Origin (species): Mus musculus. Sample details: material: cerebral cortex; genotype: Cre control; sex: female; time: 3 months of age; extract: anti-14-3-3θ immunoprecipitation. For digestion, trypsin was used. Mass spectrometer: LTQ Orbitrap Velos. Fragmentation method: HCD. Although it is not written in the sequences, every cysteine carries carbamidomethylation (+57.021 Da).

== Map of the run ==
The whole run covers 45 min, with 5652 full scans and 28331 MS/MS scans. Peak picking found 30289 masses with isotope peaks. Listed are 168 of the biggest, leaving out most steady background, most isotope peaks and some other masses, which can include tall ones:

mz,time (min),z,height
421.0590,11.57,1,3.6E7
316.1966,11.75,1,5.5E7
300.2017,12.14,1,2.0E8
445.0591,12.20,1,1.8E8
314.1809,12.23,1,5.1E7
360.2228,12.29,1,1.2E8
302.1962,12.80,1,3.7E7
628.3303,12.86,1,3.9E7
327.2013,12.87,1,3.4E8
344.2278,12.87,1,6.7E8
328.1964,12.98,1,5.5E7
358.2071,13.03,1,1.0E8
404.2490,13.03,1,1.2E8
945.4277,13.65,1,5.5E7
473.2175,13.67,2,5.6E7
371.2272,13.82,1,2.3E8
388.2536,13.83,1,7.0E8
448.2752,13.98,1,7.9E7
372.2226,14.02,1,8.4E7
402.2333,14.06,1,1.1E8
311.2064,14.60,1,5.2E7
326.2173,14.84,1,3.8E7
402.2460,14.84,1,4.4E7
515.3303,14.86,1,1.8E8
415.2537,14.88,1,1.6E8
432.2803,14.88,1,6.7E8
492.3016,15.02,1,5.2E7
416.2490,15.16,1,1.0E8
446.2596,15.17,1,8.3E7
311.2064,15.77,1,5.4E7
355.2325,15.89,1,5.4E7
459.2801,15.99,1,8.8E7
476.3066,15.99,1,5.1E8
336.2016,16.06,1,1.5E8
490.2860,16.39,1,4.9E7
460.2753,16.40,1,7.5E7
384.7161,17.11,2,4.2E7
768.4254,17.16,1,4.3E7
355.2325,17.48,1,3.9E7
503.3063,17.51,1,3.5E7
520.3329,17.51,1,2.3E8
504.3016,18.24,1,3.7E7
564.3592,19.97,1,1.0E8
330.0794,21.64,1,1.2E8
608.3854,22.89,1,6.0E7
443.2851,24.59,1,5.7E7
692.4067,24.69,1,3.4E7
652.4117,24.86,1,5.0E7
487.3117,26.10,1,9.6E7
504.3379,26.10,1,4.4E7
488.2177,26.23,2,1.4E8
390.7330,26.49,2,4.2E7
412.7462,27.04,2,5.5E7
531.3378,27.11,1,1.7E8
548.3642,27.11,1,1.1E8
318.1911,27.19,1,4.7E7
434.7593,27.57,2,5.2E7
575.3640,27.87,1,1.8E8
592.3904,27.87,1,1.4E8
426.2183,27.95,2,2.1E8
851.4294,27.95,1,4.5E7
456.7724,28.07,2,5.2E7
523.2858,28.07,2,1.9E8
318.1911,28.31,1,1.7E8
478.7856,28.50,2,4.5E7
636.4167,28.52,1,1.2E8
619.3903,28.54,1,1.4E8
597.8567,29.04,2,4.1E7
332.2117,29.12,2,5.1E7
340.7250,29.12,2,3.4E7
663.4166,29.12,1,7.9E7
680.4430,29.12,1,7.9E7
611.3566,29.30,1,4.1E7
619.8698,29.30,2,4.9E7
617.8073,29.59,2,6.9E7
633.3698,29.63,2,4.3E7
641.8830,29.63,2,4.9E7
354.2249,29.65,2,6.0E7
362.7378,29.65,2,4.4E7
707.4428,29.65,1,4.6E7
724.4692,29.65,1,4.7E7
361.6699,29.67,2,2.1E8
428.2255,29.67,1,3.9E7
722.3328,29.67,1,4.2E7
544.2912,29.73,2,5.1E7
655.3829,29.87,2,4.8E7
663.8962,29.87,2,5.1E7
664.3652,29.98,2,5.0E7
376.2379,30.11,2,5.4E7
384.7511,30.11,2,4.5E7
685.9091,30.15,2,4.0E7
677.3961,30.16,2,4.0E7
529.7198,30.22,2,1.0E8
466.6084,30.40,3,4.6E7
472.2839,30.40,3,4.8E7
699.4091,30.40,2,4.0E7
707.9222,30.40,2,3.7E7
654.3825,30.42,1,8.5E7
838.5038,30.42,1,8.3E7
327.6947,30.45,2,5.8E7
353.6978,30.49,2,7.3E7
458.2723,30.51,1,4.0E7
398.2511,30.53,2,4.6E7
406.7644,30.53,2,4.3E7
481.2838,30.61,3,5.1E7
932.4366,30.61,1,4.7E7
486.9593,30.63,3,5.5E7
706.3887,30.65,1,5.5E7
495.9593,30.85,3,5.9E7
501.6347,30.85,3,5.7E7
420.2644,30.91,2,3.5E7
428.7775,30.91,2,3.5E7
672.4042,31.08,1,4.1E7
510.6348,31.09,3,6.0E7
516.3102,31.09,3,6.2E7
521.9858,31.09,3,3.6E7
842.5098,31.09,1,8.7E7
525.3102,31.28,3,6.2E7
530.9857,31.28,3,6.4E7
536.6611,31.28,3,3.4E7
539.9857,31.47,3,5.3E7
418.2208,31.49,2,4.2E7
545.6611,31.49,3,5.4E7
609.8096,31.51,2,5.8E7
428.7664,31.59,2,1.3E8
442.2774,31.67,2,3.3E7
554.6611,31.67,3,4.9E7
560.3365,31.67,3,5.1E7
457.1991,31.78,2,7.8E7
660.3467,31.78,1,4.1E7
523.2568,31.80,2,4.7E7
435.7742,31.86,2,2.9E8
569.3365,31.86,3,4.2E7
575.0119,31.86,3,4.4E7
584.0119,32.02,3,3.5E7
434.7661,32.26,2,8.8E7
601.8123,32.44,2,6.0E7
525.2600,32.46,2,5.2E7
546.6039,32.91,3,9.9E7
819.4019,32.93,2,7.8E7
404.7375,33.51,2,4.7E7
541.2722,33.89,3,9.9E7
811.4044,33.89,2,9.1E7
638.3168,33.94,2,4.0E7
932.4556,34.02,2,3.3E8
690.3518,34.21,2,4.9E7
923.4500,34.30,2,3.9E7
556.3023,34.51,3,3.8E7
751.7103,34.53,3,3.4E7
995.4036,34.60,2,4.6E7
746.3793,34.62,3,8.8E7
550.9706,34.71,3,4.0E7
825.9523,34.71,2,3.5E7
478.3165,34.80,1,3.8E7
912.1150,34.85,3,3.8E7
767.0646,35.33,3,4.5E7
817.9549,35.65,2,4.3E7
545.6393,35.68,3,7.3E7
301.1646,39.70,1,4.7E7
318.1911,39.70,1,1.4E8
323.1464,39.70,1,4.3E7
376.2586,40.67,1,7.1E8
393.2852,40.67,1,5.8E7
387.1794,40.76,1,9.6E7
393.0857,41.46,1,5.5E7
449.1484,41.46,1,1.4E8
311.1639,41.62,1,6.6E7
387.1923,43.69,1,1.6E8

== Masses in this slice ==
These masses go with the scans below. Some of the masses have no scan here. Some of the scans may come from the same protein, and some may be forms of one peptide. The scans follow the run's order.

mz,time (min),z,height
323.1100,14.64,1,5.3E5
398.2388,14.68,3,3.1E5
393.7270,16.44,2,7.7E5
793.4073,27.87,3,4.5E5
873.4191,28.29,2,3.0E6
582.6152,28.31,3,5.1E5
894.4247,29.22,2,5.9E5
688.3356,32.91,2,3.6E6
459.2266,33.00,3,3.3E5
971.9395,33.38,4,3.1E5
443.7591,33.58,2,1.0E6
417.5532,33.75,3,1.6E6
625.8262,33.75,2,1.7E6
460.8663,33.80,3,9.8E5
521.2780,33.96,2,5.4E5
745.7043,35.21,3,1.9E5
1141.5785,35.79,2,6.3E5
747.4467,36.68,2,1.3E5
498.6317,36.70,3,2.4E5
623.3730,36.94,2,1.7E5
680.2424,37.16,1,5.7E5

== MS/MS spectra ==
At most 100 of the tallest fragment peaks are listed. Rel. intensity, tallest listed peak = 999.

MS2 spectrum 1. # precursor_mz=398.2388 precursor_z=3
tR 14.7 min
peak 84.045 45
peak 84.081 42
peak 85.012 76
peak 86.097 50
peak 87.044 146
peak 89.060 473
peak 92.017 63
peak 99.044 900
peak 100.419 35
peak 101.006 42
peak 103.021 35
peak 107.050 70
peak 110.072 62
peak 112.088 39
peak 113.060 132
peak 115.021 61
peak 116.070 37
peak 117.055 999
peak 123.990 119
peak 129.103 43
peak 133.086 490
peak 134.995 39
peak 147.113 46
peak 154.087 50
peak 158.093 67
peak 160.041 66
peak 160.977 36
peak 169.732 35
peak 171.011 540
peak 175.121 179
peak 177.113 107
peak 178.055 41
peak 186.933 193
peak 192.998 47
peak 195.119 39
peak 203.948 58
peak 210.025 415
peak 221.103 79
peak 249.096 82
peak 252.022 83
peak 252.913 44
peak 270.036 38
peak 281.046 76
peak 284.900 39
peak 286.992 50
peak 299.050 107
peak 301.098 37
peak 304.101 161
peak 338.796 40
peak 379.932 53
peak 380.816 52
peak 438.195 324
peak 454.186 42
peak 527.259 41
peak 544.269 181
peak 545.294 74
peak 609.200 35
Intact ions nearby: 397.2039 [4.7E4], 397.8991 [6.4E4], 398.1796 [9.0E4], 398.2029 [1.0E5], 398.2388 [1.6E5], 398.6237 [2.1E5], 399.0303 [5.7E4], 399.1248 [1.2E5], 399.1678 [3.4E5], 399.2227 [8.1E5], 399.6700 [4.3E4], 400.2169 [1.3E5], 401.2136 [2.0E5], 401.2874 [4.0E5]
Fragment annotation: none
Proposed peptides: not identified

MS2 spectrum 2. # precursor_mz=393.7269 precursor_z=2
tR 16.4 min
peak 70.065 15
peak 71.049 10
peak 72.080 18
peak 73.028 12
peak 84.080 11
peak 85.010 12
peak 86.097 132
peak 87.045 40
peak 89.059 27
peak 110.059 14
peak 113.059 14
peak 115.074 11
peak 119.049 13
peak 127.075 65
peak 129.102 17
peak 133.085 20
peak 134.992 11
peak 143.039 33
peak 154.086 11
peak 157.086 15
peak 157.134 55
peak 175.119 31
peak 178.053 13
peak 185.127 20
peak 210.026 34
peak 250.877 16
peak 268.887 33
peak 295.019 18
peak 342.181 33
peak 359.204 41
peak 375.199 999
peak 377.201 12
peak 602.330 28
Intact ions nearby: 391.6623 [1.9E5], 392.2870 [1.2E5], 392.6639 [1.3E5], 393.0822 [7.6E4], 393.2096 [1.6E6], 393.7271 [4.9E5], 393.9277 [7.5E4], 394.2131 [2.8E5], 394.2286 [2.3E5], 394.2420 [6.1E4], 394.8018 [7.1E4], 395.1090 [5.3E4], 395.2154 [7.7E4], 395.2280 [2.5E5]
Fragment annotation: none
Proposed peptides: none found

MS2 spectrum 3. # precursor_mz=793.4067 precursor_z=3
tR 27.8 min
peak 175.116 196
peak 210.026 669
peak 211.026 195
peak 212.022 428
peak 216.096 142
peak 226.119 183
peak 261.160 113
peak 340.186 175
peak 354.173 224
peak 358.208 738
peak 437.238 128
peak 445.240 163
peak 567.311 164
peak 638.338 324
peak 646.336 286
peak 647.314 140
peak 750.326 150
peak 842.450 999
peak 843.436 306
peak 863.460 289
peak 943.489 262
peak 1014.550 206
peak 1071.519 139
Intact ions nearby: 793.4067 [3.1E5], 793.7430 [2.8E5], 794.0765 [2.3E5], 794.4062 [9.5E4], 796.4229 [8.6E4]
Fragment annotation:
  175.116 y1
  646.336 y6
  842.450 y8
  943.489 y9
  1014.550 y10
  567.311 b6
  638.338 b7
  863.460 b9
  216.096 int. QS
  226.119 int. PQ
  354.173 int. PQQ
Proposed peptides:
1) LPSPTAAPQQSASQATPVTQGQGR (90%)

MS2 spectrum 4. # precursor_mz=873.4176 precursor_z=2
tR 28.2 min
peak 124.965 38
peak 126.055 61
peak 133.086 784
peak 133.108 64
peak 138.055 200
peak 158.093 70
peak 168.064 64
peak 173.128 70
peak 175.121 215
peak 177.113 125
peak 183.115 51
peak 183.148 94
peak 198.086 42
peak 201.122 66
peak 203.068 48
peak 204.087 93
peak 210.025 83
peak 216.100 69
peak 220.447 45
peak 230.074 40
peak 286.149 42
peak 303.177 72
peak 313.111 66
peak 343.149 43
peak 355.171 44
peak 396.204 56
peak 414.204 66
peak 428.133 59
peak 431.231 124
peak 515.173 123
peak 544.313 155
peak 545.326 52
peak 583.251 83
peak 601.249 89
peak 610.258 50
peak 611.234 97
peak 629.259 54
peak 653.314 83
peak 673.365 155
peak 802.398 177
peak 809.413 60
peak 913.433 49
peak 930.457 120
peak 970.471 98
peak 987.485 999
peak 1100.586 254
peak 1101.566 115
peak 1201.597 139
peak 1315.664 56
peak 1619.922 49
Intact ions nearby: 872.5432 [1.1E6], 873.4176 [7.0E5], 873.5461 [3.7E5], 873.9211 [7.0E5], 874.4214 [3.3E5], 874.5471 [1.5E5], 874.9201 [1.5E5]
Fragment annotation:
  175.121 y1
  303.177 y2
  431.231 y3
  544.313 y4
  673.365 y5
  802.398 y6
  930.457 y7
  987.485 y8
  1100.586 y9
  1201.597 y10
  1315.664 y11
  201.122 b2
  158.093 y1-NH3
  286.149 y2-NH3
  414.204 y3-NH3
  913.433 y7-NH3
  970.471 y8-NH3
  183.115 b2-H2O
  173.128 a2
  230.074 int. DN
Proposed peptides:
1) LSDDNTIGQEEIQQR (99%)

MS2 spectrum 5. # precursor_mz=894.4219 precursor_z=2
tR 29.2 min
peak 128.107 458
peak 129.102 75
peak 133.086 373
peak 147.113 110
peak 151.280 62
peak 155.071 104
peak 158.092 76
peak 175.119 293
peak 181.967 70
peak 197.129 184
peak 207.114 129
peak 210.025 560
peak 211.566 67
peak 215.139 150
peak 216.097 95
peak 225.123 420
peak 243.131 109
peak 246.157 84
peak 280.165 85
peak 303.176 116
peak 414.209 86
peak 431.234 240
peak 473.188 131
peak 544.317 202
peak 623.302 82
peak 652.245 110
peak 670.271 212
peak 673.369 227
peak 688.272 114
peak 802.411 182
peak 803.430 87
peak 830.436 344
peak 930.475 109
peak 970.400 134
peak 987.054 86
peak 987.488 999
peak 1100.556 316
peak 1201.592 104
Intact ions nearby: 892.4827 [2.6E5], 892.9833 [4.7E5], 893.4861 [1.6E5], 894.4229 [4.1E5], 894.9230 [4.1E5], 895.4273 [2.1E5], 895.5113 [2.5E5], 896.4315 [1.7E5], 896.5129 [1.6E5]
Compared with scan 4, the neutral mass is about 42.01 Da heavier. Shared peaks include scan 4's y1, y2, y3, y4, y5, y6, y7 and y8. Shifted by that mass: scan 4's b2 to 243.131.
Fragment annotation:
  175.119 y1
  303.176 y2
  431.234 y3
  544.317 y4
  673.369 y5
  802.411 y6
  930.475 y7
  987.488 y8
  1100.556 y9
  243.131 b2
  473.188 b4
  688.272 b6
  158.092 y1-NH3
  414.209 y3-NH3
  225.123 b2-H2O
  670.271 b6-H2O
  128.107 a1
  215.139 a2
  216.097 int. NT
Proposed peptides:
1) (ac)-LSDDNTIGQEEIQQR (90%)

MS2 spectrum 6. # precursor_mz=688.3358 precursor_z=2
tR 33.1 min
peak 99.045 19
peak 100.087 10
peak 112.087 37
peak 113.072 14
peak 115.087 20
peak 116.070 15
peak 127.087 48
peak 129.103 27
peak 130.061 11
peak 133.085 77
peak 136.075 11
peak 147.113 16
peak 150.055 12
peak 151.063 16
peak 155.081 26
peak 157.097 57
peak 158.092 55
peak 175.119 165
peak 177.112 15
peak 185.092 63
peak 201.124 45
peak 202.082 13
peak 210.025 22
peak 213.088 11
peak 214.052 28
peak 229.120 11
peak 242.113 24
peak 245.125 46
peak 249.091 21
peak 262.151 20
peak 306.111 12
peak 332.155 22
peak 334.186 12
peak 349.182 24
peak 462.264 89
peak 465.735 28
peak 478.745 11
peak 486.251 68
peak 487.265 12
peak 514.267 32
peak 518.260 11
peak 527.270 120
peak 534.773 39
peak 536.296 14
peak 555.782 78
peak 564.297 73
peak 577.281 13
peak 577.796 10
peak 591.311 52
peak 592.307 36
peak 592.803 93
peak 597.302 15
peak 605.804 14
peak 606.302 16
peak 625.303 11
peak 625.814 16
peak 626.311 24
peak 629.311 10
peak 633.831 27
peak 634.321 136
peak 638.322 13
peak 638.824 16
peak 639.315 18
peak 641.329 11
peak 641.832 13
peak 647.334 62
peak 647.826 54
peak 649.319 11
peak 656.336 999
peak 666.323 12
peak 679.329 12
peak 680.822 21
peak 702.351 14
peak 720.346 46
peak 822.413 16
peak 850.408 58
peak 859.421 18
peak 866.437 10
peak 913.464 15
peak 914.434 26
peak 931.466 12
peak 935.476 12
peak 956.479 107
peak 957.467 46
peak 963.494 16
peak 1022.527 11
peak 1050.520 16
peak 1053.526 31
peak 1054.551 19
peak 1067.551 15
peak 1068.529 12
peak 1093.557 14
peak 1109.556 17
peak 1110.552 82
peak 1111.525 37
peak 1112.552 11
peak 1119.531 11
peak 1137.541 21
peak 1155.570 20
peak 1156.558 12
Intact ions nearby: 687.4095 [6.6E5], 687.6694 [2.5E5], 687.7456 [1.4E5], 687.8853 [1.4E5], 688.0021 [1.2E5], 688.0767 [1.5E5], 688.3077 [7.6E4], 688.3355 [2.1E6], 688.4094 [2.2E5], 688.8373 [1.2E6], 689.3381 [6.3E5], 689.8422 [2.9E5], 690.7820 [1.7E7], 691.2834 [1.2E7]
Fragment annotation:
  175.119 y1
  262.151 y2
  349.182 y3
  462.264 y4
  591.311 y5
  720.346 y6
  487.265 y8^2+
  564.297 y10^2+
  249.091 b2
  306.111 b3
  158.092 y1-NH3
  245.125 y2-NH3
  332.155 y3-NH3
  702.351 y6-H2O
  859.421 y7-NH3
  956.479 y8-NH3
  478.745 y8-NH3^2+
  1053.526 y9-NH3
  527.270 y9-NH3^2+
  1109.556 y10-H2O
  1110.552 y10-NH3
  555.782 y10-NH3^2+
  629.311 y11-NH3^2+
  185.092 b2-CH4SO
  242.113 b3-CH4SO
  850.408 b8-CH4SO
  963.494 b9-CH4SO
  1050.520 b10-CH4SO
  656.336 parent-CH4SO^2+
  679.329 parent-H2O^2+
  112.087 R-NH3 immonium
Proposed peptides:
1) TM(ox)GPPREELSSR (99%)

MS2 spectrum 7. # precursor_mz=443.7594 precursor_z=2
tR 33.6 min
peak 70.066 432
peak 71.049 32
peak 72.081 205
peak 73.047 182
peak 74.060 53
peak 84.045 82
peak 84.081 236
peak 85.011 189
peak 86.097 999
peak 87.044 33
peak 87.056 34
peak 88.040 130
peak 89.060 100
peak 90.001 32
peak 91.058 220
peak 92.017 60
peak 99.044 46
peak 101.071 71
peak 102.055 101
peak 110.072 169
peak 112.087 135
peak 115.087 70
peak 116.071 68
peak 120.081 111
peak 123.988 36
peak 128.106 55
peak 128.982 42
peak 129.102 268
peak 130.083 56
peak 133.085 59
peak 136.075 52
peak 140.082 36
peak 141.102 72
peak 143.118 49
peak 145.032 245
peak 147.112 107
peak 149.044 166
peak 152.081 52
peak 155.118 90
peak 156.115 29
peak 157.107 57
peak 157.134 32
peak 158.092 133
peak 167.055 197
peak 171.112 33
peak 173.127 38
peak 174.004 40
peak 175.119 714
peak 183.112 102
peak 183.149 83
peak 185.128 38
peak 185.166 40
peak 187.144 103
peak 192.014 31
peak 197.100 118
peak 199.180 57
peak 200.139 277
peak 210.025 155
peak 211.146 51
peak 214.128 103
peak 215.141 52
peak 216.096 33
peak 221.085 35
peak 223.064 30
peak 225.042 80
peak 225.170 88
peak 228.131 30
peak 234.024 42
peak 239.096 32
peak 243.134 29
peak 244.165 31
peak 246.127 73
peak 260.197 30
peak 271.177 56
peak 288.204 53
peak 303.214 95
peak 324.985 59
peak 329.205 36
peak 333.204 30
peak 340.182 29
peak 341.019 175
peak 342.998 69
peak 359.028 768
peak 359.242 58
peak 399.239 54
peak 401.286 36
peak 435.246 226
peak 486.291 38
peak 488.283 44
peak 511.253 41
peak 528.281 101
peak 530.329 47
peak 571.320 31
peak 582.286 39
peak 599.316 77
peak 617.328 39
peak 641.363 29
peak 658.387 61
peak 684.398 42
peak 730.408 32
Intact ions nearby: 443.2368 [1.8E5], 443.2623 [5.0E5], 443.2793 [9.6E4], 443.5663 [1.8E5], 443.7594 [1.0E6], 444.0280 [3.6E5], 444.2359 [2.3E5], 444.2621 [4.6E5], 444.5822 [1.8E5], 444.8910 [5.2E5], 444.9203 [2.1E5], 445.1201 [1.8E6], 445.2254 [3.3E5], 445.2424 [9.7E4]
Fragment annotation:
  175.119 y1
  288.204 y2
  359.242 y3
  488.283 y4
  617.328 y5
  730.408 y6
  399.239 b3
  528.281 b4
  599.316 b5
  157.107 y1-H2O
  158.092 y1-NH3
  271.177 y2-NH3
  511.253 b4-NH3
  582.286 b5-NH3
  571.320 a5
  435.246 parent-NH3^2+
  84.045 E-H2O immonium
  86.097 L/I immonium
  102.055 E immonium
  112.087 R-NH3 immonium
Proposed peptides:
1) RLEEALR (90%)

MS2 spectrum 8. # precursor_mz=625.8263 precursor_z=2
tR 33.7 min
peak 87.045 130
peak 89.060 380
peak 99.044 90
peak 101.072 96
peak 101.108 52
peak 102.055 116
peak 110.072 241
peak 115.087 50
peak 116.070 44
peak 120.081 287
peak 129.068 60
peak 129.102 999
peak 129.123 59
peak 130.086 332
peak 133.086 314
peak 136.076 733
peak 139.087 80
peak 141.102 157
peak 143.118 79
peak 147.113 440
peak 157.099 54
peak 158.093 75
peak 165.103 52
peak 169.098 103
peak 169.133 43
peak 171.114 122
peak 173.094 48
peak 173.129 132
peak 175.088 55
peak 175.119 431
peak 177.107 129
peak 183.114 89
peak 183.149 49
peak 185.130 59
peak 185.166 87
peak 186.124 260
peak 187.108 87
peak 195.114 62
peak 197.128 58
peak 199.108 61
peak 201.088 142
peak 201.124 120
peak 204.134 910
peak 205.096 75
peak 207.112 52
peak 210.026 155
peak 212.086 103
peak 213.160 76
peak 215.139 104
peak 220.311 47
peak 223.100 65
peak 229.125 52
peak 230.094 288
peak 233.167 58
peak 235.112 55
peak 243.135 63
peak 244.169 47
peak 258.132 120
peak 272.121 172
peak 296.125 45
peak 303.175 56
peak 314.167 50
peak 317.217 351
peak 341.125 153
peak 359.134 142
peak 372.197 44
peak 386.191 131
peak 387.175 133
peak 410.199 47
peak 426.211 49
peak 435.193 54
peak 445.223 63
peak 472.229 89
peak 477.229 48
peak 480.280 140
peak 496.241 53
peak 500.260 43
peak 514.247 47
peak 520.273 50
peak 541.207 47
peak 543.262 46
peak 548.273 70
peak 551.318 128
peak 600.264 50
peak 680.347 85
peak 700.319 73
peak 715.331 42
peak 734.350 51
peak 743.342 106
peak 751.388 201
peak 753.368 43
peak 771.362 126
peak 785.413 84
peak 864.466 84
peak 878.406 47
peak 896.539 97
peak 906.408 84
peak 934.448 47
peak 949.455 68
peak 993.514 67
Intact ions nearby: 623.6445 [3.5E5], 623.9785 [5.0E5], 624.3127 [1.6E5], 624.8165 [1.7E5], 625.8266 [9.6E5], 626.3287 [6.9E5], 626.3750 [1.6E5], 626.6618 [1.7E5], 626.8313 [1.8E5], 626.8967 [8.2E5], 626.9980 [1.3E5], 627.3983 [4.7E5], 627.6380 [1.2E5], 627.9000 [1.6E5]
Fragment annotation:
  147.113 y1
  204.134 y2
  317.217 y3
  480.280 y4
  551.318 y5
  751.388 y7
  864.466 y8
  387.175 b3
  500.260 b4
  771.362 b7
  386.191 b7^2+
  934.448 b8
  129.102 y1-H2O
  130.086 y1-NH3
  186.124 y2-H2O
  187.108 y2-NH3
  258.132 b2-H2O
  753.368 b7-H2O
  272.121 int. AEA
  101.108 K immonium
  102.055 E immonium
  136.076 Y immonium
Proposed peptides:
1) M(ox)KE(-h2o)IAEAYLGK (85%)

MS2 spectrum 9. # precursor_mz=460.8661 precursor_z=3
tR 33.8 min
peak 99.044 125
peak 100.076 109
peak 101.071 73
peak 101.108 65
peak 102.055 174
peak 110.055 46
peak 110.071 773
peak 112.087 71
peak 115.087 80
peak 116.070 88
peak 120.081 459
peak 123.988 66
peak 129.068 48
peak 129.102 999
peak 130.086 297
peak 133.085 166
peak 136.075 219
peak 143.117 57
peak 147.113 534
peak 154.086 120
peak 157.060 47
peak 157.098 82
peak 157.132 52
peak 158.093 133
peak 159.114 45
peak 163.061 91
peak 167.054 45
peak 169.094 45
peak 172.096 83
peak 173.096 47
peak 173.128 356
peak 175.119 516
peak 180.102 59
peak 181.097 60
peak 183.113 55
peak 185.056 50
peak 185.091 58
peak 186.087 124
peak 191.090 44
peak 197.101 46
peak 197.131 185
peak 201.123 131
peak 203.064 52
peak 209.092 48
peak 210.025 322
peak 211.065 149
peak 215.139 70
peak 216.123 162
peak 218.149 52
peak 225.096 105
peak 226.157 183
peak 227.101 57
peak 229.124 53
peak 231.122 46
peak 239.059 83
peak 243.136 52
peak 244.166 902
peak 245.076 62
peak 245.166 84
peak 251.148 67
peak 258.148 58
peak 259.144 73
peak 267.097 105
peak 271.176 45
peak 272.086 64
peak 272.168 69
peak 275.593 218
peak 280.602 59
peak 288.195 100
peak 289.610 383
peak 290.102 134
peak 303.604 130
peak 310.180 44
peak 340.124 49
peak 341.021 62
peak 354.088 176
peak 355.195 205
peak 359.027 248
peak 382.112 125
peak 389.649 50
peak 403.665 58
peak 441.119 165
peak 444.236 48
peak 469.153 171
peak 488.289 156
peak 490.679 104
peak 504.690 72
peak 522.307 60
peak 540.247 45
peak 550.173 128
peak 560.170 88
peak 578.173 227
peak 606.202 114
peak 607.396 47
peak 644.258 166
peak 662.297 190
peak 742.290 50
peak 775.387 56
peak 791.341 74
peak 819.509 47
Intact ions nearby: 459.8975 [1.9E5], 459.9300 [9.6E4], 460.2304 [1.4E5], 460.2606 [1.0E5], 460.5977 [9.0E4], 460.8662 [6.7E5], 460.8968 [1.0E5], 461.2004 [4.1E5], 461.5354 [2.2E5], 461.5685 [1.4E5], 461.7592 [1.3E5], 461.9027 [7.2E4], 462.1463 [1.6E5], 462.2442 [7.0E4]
Fragment annotation:
  147.113 y1
  244.166 y2
  662.297 y6
  775.387 y7
  382.112 b3
  469.153 b4
  606.202 b5
  303.604 b5^2+
  403.665 b7^2+
  504.690 b9^2+
  129.102 y1-H2O
  130.086 y1-NH3
  355.195 y3-H2O
  101.108 K immonium
  102.055 E immonium
  110.071 H immonium
Proposed peptides:
1) M(ox)HD(-h2o)SHLSSDEPK (80%)
2) M(ox)HDS(-h2o)HLSSDEPK (5%)
The site of the modification is ambiguous.

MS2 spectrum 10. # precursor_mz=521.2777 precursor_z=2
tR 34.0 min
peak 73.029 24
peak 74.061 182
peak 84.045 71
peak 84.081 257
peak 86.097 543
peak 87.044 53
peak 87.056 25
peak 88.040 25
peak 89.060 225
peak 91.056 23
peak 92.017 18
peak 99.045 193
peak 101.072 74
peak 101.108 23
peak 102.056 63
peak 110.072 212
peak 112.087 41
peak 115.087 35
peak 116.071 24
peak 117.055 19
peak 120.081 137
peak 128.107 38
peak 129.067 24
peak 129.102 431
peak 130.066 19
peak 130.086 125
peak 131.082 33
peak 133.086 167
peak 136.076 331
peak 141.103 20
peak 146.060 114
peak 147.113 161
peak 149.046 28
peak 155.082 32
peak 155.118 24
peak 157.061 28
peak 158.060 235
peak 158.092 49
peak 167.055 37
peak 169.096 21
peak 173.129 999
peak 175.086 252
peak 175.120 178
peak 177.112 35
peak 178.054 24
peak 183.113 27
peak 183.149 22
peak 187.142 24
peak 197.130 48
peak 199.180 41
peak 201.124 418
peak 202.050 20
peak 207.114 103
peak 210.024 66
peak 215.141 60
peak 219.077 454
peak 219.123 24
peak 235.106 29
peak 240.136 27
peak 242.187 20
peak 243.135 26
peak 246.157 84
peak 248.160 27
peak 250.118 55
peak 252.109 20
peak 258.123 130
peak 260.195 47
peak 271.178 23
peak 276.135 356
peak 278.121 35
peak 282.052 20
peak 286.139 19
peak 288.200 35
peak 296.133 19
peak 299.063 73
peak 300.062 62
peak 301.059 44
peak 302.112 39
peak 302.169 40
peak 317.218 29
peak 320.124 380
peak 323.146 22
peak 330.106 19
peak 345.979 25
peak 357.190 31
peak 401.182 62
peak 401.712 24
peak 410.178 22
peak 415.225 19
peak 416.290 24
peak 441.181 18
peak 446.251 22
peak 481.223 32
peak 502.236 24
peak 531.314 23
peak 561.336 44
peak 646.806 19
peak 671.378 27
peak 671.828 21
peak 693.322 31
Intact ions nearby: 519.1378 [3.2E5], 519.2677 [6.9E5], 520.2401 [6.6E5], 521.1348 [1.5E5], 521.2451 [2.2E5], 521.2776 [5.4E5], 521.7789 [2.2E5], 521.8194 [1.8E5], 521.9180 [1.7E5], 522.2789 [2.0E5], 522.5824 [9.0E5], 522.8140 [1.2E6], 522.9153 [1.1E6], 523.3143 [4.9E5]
Fragment annotation:
  147.113 y1
  260.195 y2
  561.336 y5
  296.133 b3
  410.178 b4
  481.223 b5
  129.102 y1-H2O
  130.086 y1-NH3
  242.187 y2-H2O
  278.121 b3-H2O
  131.082 a2
  84.081 K-NH3 immonium
  86.097 L/I immonium
  87.056 N immonium
  101.108 K immonium
  110.072 H immonium
  120.081 F immonium
Proposed peptides:
1) SAHNAPGFLK (90%)

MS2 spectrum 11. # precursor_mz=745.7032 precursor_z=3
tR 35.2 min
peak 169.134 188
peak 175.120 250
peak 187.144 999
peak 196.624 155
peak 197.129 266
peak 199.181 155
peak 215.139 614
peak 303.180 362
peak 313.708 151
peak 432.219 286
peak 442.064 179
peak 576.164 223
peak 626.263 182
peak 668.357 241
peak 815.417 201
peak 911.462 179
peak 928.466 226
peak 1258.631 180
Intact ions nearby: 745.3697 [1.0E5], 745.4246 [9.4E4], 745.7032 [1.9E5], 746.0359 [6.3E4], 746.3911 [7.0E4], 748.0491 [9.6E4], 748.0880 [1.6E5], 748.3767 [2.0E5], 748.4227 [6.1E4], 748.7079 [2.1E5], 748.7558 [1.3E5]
Fragment annotation:
  175.120 y1
  303.180 y2
  432.219 y3
  668.357 y5
  815.417 y6
  1258.631 y10
  215.139 b2
  911.462 y7-NH3
  197.129 b2-H2O
  187.144 a2
Proposed peptides:
1) TLLEQNM(ox)ESKDLFHVEQR picked at isotope +2 (90%)

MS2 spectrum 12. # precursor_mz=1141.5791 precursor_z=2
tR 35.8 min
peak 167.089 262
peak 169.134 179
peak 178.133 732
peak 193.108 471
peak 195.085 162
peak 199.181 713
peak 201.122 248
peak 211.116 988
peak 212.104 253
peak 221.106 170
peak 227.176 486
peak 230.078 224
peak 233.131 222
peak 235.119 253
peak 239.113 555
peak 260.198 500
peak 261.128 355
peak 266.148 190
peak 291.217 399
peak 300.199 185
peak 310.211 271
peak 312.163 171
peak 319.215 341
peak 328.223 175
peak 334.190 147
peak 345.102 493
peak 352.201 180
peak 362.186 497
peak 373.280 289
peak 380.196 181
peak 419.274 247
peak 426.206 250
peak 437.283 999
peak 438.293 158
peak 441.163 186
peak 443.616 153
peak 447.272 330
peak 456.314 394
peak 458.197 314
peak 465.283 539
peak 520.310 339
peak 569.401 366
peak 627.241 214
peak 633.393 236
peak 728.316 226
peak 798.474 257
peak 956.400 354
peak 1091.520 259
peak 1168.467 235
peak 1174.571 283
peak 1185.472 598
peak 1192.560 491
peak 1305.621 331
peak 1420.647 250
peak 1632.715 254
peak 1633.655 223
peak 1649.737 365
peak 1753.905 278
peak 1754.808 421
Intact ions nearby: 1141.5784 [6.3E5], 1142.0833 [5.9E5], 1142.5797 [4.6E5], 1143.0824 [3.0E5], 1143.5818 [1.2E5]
Fragment annotation:
  260.198 y2
  373.280 y3
  520.310 y4
  633.393 y5
  227.176 b2
  328.223 b3
  465.283 b4
  1091.520 b10
  1192.560 b11
  1649.737 b15
  456.314 y4-CH4SO
  569.401 y5-CH4SO
  798.474 y7-CH4SO
  310.211 b3-H2O
  447.272 b4-H2O
  1174.571 b11-H2O
  1632.715 b15-NH3
  199.181 a2
  437.283 a4
  345.102 int. DND
Proposed peptides:
1) IITHPN(-nh3)FNGNTLDNDIM(ox)LIK (10%)
2) IITHPNFNGN(-nh3)TLDNDIM(ox)LIK (10%)
3) IITHPNFN(-nh3)GNTLDNDIM(ox)LIK (10%)
The site of the modification is ambiguous.

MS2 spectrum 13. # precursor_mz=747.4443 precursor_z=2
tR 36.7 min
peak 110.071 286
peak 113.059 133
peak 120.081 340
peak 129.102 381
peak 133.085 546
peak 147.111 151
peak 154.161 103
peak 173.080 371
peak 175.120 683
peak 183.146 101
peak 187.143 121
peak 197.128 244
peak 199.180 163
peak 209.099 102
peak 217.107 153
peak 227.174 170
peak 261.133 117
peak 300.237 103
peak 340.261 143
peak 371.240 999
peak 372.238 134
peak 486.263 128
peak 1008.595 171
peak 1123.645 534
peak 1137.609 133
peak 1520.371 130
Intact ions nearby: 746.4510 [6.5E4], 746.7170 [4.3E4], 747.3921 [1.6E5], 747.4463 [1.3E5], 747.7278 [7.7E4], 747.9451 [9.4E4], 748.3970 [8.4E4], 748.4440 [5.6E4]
Fragment annotation:
  175.120 y1
  371.240 y3
  486.263 y4
  227.174 b2
  340.261 b3
  1123.645 b10
  1137.609 y10-NH3
  199.180 a2
  197.128 int. PV
Proposed peptides:
1) LLLLLNRGDDPVR (90%)

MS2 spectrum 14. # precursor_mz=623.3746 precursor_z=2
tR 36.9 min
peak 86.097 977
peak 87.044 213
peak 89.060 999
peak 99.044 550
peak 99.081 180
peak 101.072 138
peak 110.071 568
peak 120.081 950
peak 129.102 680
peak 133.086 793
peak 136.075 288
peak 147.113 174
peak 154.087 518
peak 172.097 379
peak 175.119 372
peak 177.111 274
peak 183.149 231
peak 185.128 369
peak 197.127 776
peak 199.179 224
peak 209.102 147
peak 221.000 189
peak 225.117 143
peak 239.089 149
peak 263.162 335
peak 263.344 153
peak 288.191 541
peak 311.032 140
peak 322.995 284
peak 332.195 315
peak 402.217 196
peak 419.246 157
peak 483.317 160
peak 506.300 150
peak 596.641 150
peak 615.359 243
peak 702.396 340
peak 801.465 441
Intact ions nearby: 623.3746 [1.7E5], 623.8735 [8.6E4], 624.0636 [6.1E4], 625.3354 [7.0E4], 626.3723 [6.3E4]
Fragment annotation:
  175.119 y1
  419.246 y3
  615.359 y5
  702.396 y6
  801.465 y7
  185.128 b2
  332.195 b3
  402.217 y3-NH3
  86.097 L/I immonium
  120.081 F immonium
Proposed peptides:
1) LAFLVSPVPFR (99%)

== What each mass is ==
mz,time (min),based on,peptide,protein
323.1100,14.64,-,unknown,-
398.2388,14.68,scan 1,unknown,-
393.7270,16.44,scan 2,unknown,-
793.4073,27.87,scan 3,LPSPTAAPQQSASQATPVTQGQGR,Syn1
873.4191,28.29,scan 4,LSDDNTIGQEEIQQR,Sptan1
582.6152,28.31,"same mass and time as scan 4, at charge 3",LSDDNTIGQEEIQQR,Sptan1
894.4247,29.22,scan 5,(ac)-LSDDNTIGQEEIQQR,Sptan1
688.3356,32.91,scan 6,TM(ox)GPPREELSSR,-
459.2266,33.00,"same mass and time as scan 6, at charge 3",TM(ox)GPPREELSSR,-
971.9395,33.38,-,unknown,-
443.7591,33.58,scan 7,RLEEALR,-
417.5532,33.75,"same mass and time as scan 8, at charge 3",M(ox)KE(-h2o)IAEAYLGK,Hspa8
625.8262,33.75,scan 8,M(ox)KE(-h2o)IAEAYLGK,Hspa8
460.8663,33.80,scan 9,M(ox)HD(-h2o)SHLSSDEPK (site uncertain),Slc1a2
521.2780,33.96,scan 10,SAHNAPGFLK,Sorbs2
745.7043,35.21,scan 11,TLLEQNM(ox)ESKDLFHVEQR picked at isotope +2,Ccdc88a
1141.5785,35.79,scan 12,IITHPN(-nh3)FNGNTLDNDIM(ox)LIK (only a guess),"Trypsin (P00761) of Sus scrofa, a contaminant, if the peptide is right"
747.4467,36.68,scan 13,LLLLLNRGDDPVR,Nckipsd
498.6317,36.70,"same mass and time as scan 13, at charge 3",LLLLLNRGDDPVR,Nckipsd
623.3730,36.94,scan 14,LAFLVSPVPFR,Sorbs2
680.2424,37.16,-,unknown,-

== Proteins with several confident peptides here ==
- Scans 10 and 14: 2 peptides of Sorbin and SH3 domain-containing protein 2 (Sorbs2, Q3UTJ2). These scans cover residues 522-531 and 776-786 of its 1180 residues.